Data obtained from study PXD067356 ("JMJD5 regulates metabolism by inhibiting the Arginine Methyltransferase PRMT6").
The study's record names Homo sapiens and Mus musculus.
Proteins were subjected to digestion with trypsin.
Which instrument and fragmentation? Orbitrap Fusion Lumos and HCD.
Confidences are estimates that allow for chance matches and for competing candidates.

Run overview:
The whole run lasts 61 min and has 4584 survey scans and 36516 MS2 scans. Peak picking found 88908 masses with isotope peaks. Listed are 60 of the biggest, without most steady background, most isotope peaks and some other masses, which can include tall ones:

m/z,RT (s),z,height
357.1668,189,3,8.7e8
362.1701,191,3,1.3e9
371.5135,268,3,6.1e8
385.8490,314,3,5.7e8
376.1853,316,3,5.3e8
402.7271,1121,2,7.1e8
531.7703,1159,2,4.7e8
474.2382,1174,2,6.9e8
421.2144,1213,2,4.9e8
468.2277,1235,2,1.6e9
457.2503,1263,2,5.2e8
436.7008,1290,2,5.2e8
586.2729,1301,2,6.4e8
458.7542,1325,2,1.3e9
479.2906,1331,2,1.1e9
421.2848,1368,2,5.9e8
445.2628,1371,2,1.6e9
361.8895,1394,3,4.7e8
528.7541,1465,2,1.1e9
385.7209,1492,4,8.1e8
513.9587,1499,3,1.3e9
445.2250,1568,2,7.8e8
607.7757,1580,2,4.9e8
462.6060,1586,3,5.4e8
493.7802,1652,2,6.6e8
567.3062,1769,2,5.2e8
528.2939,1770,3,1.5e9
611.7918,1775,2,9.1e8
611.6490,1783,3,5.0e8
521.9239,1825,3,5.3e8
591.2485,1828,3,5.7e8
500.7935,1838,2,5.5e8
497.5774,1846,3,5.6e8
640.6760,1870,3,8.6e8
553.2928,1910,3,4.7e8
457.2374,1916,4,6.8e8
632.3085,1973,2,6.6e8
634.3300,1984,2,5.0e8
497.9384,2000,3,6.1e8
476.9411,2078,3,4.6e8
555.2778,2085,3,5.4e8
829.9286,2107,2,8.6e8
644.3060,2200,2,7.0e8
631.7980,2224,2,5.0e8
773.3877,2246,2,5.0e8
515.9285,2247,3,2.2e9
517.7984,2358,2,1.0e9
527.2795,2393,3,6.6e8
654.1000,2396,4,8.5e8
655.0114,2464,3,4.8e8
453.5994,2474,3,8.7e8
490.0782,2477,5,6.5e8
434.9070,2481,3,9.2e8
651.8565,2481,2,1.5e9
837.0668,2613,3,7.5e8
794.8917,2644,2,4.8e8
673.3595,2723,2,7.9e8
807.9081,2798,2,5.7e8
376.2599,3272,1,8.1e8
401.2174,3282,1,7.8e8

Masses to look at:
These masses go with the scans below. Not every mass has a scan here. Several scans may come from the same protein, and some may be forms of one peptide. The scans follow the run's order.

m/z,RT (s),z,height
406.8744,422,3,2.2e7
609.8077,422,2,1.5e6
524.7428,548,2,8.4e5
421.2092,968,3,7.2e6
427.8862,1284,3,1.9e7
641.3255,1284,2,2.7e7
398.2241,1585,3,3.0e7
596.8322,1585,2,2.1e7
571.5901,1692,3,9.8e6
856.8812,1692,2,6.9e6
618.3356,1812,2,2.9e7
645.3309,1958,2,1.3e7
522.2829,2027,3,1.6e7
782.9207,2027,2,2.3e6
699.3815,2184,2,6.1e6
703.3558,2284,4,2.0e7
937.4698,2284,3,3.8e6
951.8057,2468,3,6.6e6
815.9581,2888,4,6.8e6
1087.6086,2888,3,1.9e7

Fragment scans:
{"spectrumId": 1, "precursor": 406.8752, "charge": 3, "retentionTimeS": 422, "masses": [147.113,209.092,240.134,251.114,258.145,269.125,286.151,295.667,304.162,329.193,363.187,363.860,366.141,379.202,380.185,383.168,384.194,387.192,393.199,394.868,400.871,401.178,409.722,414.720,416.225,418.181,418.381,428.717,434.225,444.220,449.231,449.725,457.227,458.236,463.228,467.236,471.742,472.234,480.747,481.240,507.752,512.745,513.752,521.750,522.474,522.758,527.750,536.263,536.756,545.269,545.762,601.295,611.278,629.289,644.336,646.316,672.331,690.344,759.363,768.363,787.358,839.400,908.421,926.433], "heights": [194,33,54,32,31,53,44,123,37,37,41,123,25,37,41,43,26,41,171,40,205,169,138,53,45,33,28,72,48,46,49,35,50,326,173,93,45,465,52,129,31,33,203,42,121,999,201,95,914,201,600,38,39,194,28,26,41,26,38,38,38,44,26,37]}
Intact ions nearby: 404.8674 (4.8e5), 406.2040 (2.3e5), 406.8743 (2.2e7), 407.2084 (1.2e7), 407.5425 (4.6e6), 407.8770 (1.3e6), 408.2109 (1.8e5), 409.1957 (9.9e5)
Suggested sequence: ERDLDRASEK (firm, 99%)
Source protein: Nuclear receptor corepressor 1 (NCOR1, O75376)
Peaks accounted for: 536.76 = b9^2; 472.23 = b8^2; 400.87 = p-H2O^3; 527.75 = b9-H2O^2; 629.29 = b5; 147.11 = y1; 463.23 = b8-H2O^2; 393.20 = b6^2; 401.18 = b3; 409.72 = y7^2; 363.86 = y9^3; 295.67 = y5^2; 467.24 = y8^2; 428.72 = b7^2; 269.13 = b2-NH3; 434.23 = y4; 444.22 = internal RASE; 839.40 = b7-NH3; 286.15 = b2; 383.17 = b3-H2O; 363.19 = y3; 611.28 = b5-H2O; 601.30 = a5; 768.36 = b6-NH3; 926.43 = b8-NH3; 258.15 = y2-H2O; 384.19 = b6-H2O^2

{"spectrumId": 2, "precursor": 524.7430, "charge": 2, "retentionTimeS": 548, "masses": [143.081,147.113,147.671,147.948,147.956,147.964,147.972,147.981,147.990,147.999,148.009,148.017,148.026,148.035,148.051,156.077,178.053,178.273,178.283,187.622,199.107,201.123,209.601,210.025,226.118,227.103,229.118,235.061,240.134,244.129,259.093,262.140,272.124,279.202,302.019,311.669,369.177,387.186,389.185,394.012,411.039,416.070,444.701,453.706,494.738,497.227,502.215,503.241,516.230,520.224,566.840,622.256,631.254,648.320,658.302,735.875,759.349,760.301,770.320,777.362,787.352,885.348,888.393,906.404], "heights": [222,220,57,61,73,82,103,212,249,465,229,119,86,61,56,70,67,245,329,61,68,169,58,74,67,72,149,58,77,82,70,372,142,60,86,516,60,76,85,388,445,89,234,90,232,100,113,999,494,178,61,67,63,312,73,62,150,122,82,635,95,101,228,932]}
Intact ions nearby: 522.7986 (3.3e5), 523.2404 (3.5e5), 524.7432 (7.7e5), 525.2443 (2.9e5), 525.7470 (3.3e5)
Suggested sequence: (+43.01)-VEEKEEDK (good, 85%)
Source protein: Nuclear receptor corepressor 1 (NCOR1, O75376)
Peaks accounted for: 906.40 = y7; 777.36 = y6; 516.23 = p-NH3^2; 262.14 = y2; 648.32 = y5; 444.70 = y7-H2O^2; 888.39 = y7-H2O; 143.08 = b1; 147.11 = y1; 520.22 = y4; 759.35 = y6-H2O; 272.12 = b2; 502.22 = y4-H2O; 885.35 = b7-NH3; 787.35 = b6; 453.71 = y7^2; 389.19 = y6^2; 244.13 = a2; 770.32 = b6-NH3; 387.19 = internal EEK; 658.30 = b5; 259.09 = internal EE; 369.18 = internal EEK-H2O

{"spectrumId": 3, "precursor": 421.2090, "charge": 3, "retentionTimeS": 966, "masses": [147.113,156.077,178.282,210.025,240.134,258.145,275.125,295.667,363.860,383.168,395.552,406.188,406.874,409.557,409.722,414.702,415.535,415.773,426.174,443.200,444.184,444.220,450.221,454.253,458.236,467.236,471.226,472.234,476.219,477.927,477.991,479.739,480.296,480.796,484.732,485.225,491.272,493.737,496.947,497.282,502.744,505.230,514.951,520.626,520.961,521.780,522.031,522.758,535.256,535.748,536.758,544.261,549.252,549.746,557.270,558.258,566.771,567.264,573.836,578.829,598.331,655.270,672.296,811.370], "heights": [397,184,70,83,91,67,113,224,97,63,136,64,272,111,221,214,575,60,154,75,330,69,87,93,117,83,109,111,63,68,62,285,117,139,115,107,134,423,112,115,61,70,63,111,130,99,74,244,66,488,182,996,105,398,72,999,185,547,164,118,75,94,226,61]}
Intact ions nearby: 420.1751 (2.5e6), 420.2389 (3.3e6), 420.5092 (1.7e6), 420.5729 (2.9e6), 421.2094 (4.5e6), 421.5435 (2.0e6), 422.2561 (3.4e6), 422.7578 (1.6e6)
Compared with scan 1, this peptide measures about 43.00 Da heavier. Shared peaks include that scan's y1, y5^2, y7^2, y8^2 and y9^3. Shifted by that mass, divided by the ion's charge: that scan's b3 to 444.18, b5 to 672.30, b6^2 to 414.70, b7^2 to 450.22, b8^2 to 493.74.
Suggested sequence: (+43.01)-ERDLDRASEK (fair, 70%)
Source protein: Nuclear receptor corepressor 1 (NCOR1, O75376), if the peptide is right
Peaks accounted for: 558.26 = b9^2; 415.54 = p-NH3^3; 493.74 = b8^2; 549.75 = b9-NH3^2; 147.11 = y1; 444.18 = b3; 672.30 = b5; 295.67 = y5^2; 409.72 = y7^2; 414.70 = b6^2; 156.08 = b2-H2O^2; 426.17 = b3-H2O; 484.73 = b8-H2O^2; 485.23 = b8-NH3^2; 549.25 = b9-H2O^2; 363.86 = y9^3; 655.27 = b5-NH3; 450.22 = b7^2; 467.24 = y8^2; 557.27 = b4; 444.22 = internal RASE; 258.15 = y2-H2O; 406.19 = b6-NH3^2; 811.37 = b6-NH3

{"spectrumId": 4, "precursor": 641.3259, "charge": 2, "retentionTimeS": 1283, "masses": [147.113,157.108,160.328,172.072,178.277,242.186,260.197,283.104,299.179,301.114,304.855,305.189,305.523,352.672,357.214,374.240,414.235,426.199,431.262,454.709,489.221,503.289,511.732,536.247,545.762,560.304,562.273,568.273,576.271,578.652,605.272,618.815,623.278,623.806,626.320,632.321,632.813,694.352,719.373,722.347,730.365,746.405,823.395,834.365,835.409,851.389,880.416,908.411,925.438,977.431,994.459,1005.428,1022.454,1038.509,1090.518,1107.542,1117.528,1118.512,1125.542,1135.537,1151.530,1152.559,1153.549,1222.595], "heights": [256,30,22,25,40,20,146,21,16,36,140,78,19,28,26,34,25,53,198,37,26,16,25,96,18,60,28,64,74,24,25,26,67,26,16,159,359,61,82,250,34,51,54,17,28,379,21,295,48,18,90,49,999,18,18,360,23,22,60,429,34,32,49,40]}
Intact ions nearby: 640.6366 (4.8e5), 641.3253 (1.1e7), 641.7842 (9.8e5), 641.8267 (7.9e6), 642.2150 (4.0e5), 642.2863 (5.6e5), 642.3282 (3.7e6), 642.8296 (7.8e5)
Suggested sequence: RSYESVEGNIK (firm, 99%)
Source protein: Nuclear receptor corepressor 1 (NCOR1, O75376)
Peaks accounted for: 1022.45 = b9; 1135.54 = b10; 851.39 = b7; 1107.54 = y10-H2O; 632.81 = p-NH3^2; 908.41 = b8; 147.11 = y1; 722.35 = b6; 431.26 = y4; 632.32 = p-H2O^2; 260.20 = y2; 536.25 = b4; 994.46 = a9; 623.28 = b5; 568.27 = b10^2; 694.35 = a6; 1125.54 = y10; 560.30 = y5; 823.40 = a7; 426.20 = b7^2; 746.41 = y7; 1005.43 = b9-NH3; 454.71 = b8^2; 301.11 = internal EGN; 374.24 = y3; 352.67 = b6-H2O^2; 357.21 = y3-NH3; 172.07 = internal GN; 414.24 = y4-NH3; 511.73 = b9^2; 605.27 = b5-H2O; 1117.53 = b10-H2O; 1118.51 = b10-NH3; 283.10 = internal EGN-H2O; 880.42 = a8; 242.19 = y2-H2O; 1038.51 = y9; 834.37 = b7-NH3

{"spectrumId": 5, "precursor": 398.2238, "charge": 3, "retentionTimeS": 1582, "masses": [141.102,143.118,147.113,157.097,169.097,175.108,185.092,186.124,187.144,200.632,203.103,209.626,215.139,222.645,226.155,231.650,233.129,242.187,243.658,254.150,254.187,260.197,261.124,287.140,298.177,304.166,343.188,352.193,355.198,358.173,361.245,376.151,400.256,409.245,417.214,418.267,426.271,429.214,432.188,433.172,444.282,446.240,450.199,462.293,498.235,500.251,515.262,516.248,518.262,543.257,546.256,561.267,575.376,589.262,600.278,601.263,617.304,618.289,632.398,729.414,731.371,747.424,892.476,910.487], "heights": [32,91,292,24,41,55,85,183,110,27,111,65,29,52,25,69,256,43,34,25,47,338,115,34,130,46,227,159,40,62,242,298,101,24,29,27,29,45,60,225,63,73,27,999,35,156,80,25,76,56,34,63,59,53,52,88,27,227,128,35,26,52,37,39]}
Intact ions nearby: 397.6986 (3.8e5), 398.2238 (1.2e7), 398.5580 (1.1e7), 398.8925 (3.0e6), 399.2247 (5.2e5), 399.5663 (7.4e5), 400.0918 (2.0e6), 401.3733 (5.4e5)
Suggested sequence: GKPYDGITTIK (firm, 99%)
Source protein: Nuclear receptor corepressor 1 (NCOR1, O75376)
Peaks accounted for: 462.29 = y4; 260.20 = y2; 376.15 = internal PYD; 147.11 = y1; 233.13 = internal PY-CO; 361.25 = y3; 618.29 = b6; 433.17 = internal PYDG; 186.12 = b2; 632.40 = y6; 261.12 = internal PY; 203.10 = internal TT; 187.14 = internal IT-CO; 601.26 = b6-NH3; 185.09 = internal TT-H2O; 515.26 = b10-NH3^2; 446.24 = b4; 231.65 = y4^2; 561.27 = b5; 444.28 = y4-H2O; 575.38 = y5; 543.26 = b5-H2O; 175.11 = internal TT-CO; 747.42 = y7; 600.28 = b6-H2O; 222.65 = y4-H2O^2; 304.17 = y8^3; 429.21 = b4-NH3; 242.19 = y2-H2O; 169.10 = b2-NH3; 910.49 = y8; 892.48 = y8-H2O; 729.41 = y7-H2O; 546.26 = internal PYDGI; 215.14 = internal IT; 731.37 = b7; 226.16 = internal KP

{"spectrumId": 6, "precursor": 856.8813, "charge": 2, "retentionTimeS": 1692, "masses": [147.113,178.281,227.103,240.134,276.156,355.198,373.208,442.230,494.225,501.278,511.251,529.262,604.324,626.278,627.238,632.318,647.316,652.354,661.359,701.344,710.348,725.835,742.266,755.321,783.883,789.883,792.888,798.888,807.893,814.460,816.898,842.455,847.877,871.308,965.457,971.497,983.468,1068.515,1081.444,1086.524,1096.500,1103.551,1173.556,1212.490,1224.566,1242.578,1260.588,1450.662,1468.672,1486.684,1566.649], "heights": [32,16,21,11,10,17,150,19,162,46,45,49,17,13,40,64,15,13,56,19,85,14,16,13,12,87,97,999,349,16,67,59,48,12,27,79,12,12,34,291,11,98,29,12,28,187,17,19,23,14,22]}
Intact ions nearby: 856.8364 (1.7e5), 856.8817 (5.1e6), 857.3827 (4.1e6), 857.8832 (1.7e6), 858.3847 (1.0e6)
Suggested sequence: GSISRMPIEDSS(+79.97)PEK (firm, 99%)
Source protein: Nuclear receptor corepressor 1 (NCOR1, O75376)
Peaks accounted for: 807.89 = p-H3PO4^2; 1086.52 = b10; 1242.58 = b12-H3PO4; 373.21 = y3; 971.50 = b9; 632.32 = b6; 842.46 = b8; 529.26 = y5-H3PO4; 847.88 = p-H2O^2; 501.28 = b5; 627.24 = y5; 1081.44 = y9; 147.11 = y1; 1173.56 = b11; 1468.67 = b14-H3PO4; 1566.65 = b14; 227.10 = internal PE; 442.23 = y4-H3PO4; 355.20 = y3-H2O; 604.32 = a6; 814.46 = a8; 742.27 = y6; 1068.52 = b10-H2O; 983.47 = y9-H3PO4; 871.31 = y7; 1212.49 = y10; 240.13 = b3-H2O; 276.16 = y2

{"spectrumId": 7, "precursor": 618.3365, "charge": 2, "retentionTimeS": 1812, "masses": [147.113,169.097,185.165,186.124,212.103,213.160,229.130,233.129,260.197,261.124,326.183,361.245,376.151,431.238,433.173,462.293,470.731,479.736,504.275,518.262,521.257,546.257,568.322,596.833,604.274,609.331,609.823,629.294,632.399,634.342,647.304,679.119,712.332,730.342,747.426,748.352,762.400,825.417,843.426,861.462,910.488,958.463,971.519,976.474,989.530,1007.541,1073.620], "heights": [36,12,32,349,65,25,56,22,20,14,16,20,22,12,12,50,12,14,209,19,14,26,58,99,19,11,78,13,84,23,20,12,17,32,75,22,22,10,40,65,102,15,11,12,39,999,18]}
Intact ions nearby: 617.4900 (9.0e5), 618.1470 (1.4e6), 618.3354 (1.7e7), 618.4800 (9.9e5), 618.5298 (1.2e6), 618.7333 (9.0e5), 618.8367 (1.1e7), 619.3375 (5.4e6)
Relative to scan 5, the neutral mass is about 43.01 Da heavier. Recurring here: that scan's y1, y2, y3, y4, y6, y7 and y8. Moved by the same mass: scan 5's b2 to 229.13, b5 to 604.27.
Suggested sequence: (+43.01)-GKPYDGITTIK (good, 85%)
Source protein: Nuclear receptor corepressor 1 (NCOR1, O75376)
Peaks accounted for: 1007.54 = y9; 504.28 = y9^2; 910.49 = y8; 632.40 = y6; 609.82 = p-NH3^2; 747.43 = y7; 212.10 = b2-NH3; 568.32 = y10^2; 229.13 = b2; 462.29 = y4; 989.53 = y9-H2O; 147.11 = y1; 546.26 = internal PYDGI; 233.13 = internal PY-CO; 376.15 = internal PYD; 647.30 = internal PYDGIT; 260.20 = y2; 361.25 = y3; 604.27 = b5; 326.18 = b3; 958.46 = b9-H2O; 261.12 = internal PY; 479.74 = b9-H2O^2; 433.17 = internal PYDG; 976.47 = b9; 609.33 = p-H2O^2

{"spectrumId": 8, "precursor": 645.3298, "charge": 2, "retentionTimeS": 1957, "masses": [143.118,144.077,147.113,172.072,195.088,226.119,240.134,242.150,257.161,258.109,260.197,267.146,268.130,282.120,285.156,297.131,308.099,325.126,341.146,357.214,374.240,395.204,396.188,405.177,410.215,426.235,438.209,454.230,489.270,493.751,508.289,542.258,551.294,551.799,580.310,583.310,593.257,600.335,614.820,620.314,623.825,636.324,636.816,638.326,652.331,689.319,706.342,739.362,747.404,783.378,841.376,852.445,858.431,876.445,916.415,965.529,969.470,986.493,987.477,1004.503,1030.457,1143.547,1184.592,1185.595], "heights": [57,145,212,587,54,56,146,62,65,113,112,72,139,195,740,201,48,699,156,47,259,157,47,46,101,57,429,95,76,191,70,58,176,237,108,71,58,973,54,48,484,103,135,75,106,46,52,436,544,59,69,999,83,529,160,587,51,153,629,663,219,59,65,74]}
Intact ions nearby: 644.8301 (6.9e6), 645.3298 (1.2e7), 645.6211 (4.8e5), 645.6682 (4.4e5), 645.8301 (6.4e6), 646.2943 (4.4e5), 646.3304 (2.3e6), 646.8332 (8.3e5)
Suggested sequence: (+43.01)-SGHILSYDNIK (good, 85%)
Source protein: Nuclear receptor corepressor 1 (NCOR1, O75376)
Peaks accounted for: 852.45 = y7; 325.13 = b3; 965.53 = y8; 739.36 = y6; 438.21 = b4; 374.24 = y3; 551.80 = y9^2; 1030.46 = b9; 147.11 = y1; 297.13 = a3; 551.29 = b5; 916.42 = b8; 636.82 = p-NH3^2; 260.20 = y2; 580.31 = y10^2; 652.33 = y5; 636.32 = p-H2O^2; 410.22 = a4; 489.27 = y4; 638.33 = b6; 267.15 = b5-H2O^2; 1143.55 = b10; 783.38 = b7-H2O; 195.09 = internal GH; 620.31 = b6-H2O; 357.21 = y3-NH3

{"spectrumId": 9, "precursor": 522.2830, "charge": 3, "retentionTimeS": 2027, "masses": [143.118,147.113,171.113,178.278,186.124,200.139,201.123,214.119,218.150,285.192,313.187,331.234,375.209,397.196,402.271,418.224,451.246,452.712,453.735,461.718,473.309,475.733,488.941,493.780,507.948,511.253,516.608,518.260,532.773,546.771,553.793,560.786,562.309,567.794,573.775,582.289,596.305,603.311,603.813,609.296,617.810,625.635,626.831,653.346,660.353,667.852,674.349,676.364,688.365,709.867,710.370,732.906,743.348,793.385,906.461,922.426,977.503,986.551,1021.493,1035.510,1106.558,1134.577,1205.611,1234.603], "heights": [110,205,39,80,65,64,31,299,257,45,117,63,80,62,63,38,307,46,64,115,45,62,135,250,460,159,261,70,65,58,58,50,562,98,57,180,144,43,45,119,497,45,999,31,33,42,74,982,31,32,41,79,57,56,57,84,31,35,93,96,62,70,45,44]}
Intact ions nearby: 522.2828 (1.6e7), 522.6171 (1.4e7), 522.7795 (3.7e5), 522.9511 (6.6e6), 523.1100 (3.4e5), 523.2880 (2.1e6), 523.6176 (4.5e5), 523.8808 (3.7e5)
Suggested sequence: (+43.01)-GLVEHGRNWAAIAK (good, 85%)
Source protein: Nuclear receptor corepressor 1 (NCOR1, O75376)
Peaks accounted for: 626.83 = y11^2; 676.36 = y12^2; 562.31 = y10^2; 617.81 = b11^2; 451.25 = y12^3; 214.12 = b2; 516.61 = p-NH3^3; 218.15 = y2; 493.78 = y9^2; 147.11 = y1; 582.29 = b10^2; 488.94 = y13^3; 609.30 = b11-NH3^2; 313.19 = b3; 732.91 = y13^2; 674.35 = b12^2; 186.12 = a2; 200.14 = y2-H2O; 453.74 = b8^2; 331.23 = y3; 402.27 = y4; 546.77 = b9^2; 553.79 = y10-NH3^2; 906.46 = b8; 573.78 = b10-NH3^2; 473.31 = y5; 285.19 = a3; 1234.60 = b11; 667.85 = y12-NH3^2; 710.37 = b13^2 iso1; 418.22 = y11^3; 986.55 = y9; 709.87 = b13^2; 201.12 = y2-NH3

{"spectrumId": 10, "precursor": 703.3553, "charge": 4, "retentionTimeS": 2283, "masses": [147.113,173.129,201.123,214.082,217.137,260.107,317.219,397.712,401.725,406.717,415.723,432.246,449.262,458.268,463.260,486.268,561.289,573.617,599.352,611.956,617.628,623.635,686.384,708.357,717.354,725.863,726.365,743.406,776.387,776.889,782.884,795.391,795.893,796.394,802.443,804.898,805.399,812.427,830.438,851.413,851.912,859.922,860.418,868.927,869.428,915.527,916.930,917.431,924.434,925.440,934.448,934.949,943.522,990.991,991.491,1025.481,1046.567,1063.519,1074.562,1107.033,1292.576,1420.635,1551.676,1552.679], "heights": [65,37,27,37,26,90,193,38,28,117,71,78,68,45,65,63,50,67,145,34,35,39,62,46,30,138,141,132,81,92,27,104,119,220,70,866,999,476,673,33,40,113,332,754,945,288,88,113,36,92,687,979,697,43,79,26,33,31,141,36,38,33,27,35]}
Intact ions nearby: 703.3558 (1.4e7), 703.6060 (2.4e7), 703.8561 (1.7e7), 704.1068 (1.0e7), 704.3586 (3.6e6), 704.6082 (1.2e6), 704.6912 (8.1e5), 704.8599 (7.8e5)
Suggested sequence: ERTVLSGSIMQGTPRATTESFEDGLK (firm, 99%)
Source protein: Nuclear receptor corepressor 1 (NCOR1, O75376)
Peaks accounted for: 805.40 = y15^2 iso1; 934.95 = y17^2 iso1; 869.43 = y16^2 iso1; 804.90 = y15^2; 868.93 = y16^2; 943.52 = b9; 934.45 = y17^2; 830.44 = b8; 812.43 = b8-H2O; 860.42 = y16-NH3^2; 915.53 = a9; 796.39 = y15-H2O^2 iso1; 317.22 = y3; 599.35 = b5; 726.37 = y13^2 iso1; 1074.56 = b10; 725.86 = y13^2; 743.41 = b7; 795.89 = y15-H2O^2; 406.72 = b8-H2O^2; 859.92 = y16-H2O^2; 795.39 = y7; 925.44 = y17-H2O^2; 776.89 = y14^2 iso1; 260.11 = internal MQ; 776.39 = y14^2; 991.49 = y18^2 iso1; 432.25 = y4; 415.72 = b8^2; 802.44 = a8; 463.26 = b9-H2O^2; 147.11 = y1; 486.27 = b4; 686.38 = b6; 561.29 = y5; 708.36 = y6; 990.99 = y18^2; 173.13 = internal TV-CO; 924.43 = y8; 1046.57 = a10; 717.35 = y13-NH3^2; 201.12 = internal TV; 1025.48 = y9

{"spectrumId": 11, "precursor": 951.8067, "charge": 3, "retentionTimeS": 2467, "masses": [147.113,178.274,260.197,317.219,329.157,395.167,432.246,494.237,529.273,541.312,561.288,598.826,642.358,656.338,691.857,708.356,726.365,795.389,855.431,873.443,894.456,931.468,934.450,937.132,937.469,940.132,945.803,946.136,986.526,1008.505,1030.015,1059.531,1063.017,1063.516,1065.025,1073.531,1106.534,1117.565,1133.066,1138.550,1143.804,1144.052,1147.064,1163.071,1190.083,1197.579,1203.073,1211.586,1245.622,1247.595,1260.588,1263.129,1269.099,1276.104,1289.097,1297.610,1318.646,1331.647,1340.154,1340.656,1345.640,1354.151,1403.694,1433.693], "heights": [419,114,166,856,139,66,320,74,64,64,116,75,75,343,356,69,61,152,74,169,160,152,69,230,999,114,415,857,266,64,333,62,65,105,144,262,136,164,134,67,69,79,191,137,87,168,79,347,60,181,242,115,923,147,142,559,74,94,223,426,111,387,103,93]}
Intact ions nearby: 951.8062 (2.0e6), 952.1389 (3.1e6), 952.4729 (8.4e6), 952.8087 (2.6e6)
Suggested sequence: unidentified

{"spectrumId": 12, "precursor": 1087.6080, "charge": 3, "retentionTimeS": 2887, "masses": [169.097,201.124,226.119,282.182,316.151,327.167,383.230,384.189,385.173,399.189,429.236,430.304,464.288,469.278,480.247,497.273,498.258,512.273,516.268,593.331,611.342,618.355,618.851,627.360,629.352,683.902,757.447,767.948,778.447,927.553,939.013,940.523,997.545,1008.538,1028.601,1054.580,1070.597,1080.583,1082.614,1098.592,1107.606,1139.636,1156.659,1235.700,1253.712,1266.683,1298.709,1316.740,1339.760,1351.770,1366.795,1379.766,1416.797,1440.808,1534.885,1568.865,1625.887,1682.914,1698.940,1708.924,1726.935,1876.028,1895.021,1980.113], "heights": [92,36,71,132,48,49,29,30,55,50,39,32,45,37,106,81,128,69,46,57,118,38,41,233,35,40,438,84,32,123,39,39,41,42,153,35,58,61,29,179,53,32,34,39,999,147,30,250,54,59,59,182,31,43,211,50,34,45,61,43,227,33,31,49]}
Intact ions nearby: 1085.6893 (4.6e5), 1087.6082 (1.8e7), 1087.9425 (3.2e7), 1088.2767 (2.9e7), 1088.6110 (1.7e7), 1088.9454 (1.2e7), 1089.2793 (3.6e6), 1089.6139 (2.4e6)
Suggested sequence: ISVESIPSLRGSITQGTPALPQTGIPTEALVK (firm, 99%)
Source protein: Nuclear receptor corepressor 1 (NCOR1, O75376)
Peaks accounted for: 1253.71 = y12; 757.45 = y7; 1316.74 = y26^2; 627.36 = y12^2; 1726.94 = b17; 1534.89 = y15; 1028.60 = y10; 282.18 = b3-H2O; 498.26 = b5-H2O; 927.55 = y9; 611.34 = b6-H2O; 169.10 = internal PA; 767.95 = y15^2; 497.27 = internal PQTGI; 226.12 = internal PQ; 512.27 = internal PTEAL; 1698.94 = a17; 1366.80 = y13; 1339.76 = b13; 399.19 = internal PTEA; 1568.87 = b15; 327.17 = internal PQT; 316.15 = internal SVE; 516.27 = b5; 1440.81 = b14; 1708.92 = b17-H2O; 618.85 = y12-NH3^2; 683.90 = y13^2; 1235.70 = y12-H2O; 429.24 = b4; 939.01 = b19-H2O^2; 618.36 = y12-H2O^2; 201.12 = b2; 629.35 = b6; 1625.89 = b16; 1156.66 = y11; 430.30 = y4; 1139.64 = b11; 1416.80 = y28^2; 1895.02 = b19; 384.19 = internal QGTP; 383.23 = internal TPAL; 1082.61 = b10

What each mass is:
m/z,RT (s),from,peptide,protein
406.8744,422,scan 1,ERDLDRASEK,NCOR1
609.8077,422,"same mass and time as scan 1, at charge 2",ERDLDRASEK,NCOR1
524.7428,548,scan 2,(+43.01)-VEEKEEDK,NCOR1
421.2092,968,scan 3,(+43.01)-ERDLDRASEK (uncertain),"NCOR1, if the peptide is right"
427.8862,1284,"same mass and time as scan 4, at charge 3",RSYESVEGNIK,NCOR1
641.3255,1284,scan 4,RSYESVEGNIK,NCOR1
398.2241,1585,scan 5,GKPYDGITTIK,NCOR1
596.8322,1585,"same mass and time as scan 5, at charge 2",GKPYDGITTIK,NCOR1
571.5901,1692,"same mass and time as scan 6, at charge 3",GSISRMPIEDSS(+79.97)PEK,NCOR1
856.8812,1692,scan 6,GSISRMPIEDSS(+79.97)PEK,NCOR1
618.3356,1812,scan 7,(+43.01)-GKPYDGITTIK,NCOR1
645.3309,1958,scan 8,(+43.01)-SGHILSYDNIK,NCOR1
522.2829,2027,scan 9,(+43.01)-GLVEHGRNWAAIAK,NCOR1
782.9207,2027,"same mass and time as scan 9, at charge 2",(+43.01)-GLVEHGRNWAAIAK,NCOR1
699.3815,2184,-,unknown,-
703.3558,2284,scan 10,ERTVLSGSIMQGTPRATTESFEDGLK,NCOR1
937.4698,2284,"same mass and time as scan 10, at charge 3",ERTVLSGSIMQGTPRATTESFEDGLK,NCOR1
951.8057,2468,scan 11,unknown,-
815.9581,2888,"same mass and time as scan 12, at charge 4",ISVESIPSLRGSITQGTPALPQTGIPTEALVK,NCOR1
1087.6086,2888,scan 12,ISVESIPSLRGSITQGTPALPQTGIPTEALVK,NCOR1

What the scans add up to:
- Scans 1, 2, 4, 5, 6, 7, 8, 9, 10 and 12: 9 peptides of Nuclear receptor corepressor 1 (NCOR1, O75376). These scans cover residues 514-521, 639-652, 843-852, 1153-1199, 1216-1226, 1245-1255, 1288-1313 and 1335-1345 of its 2440 residues. Scan 3 may belong here too.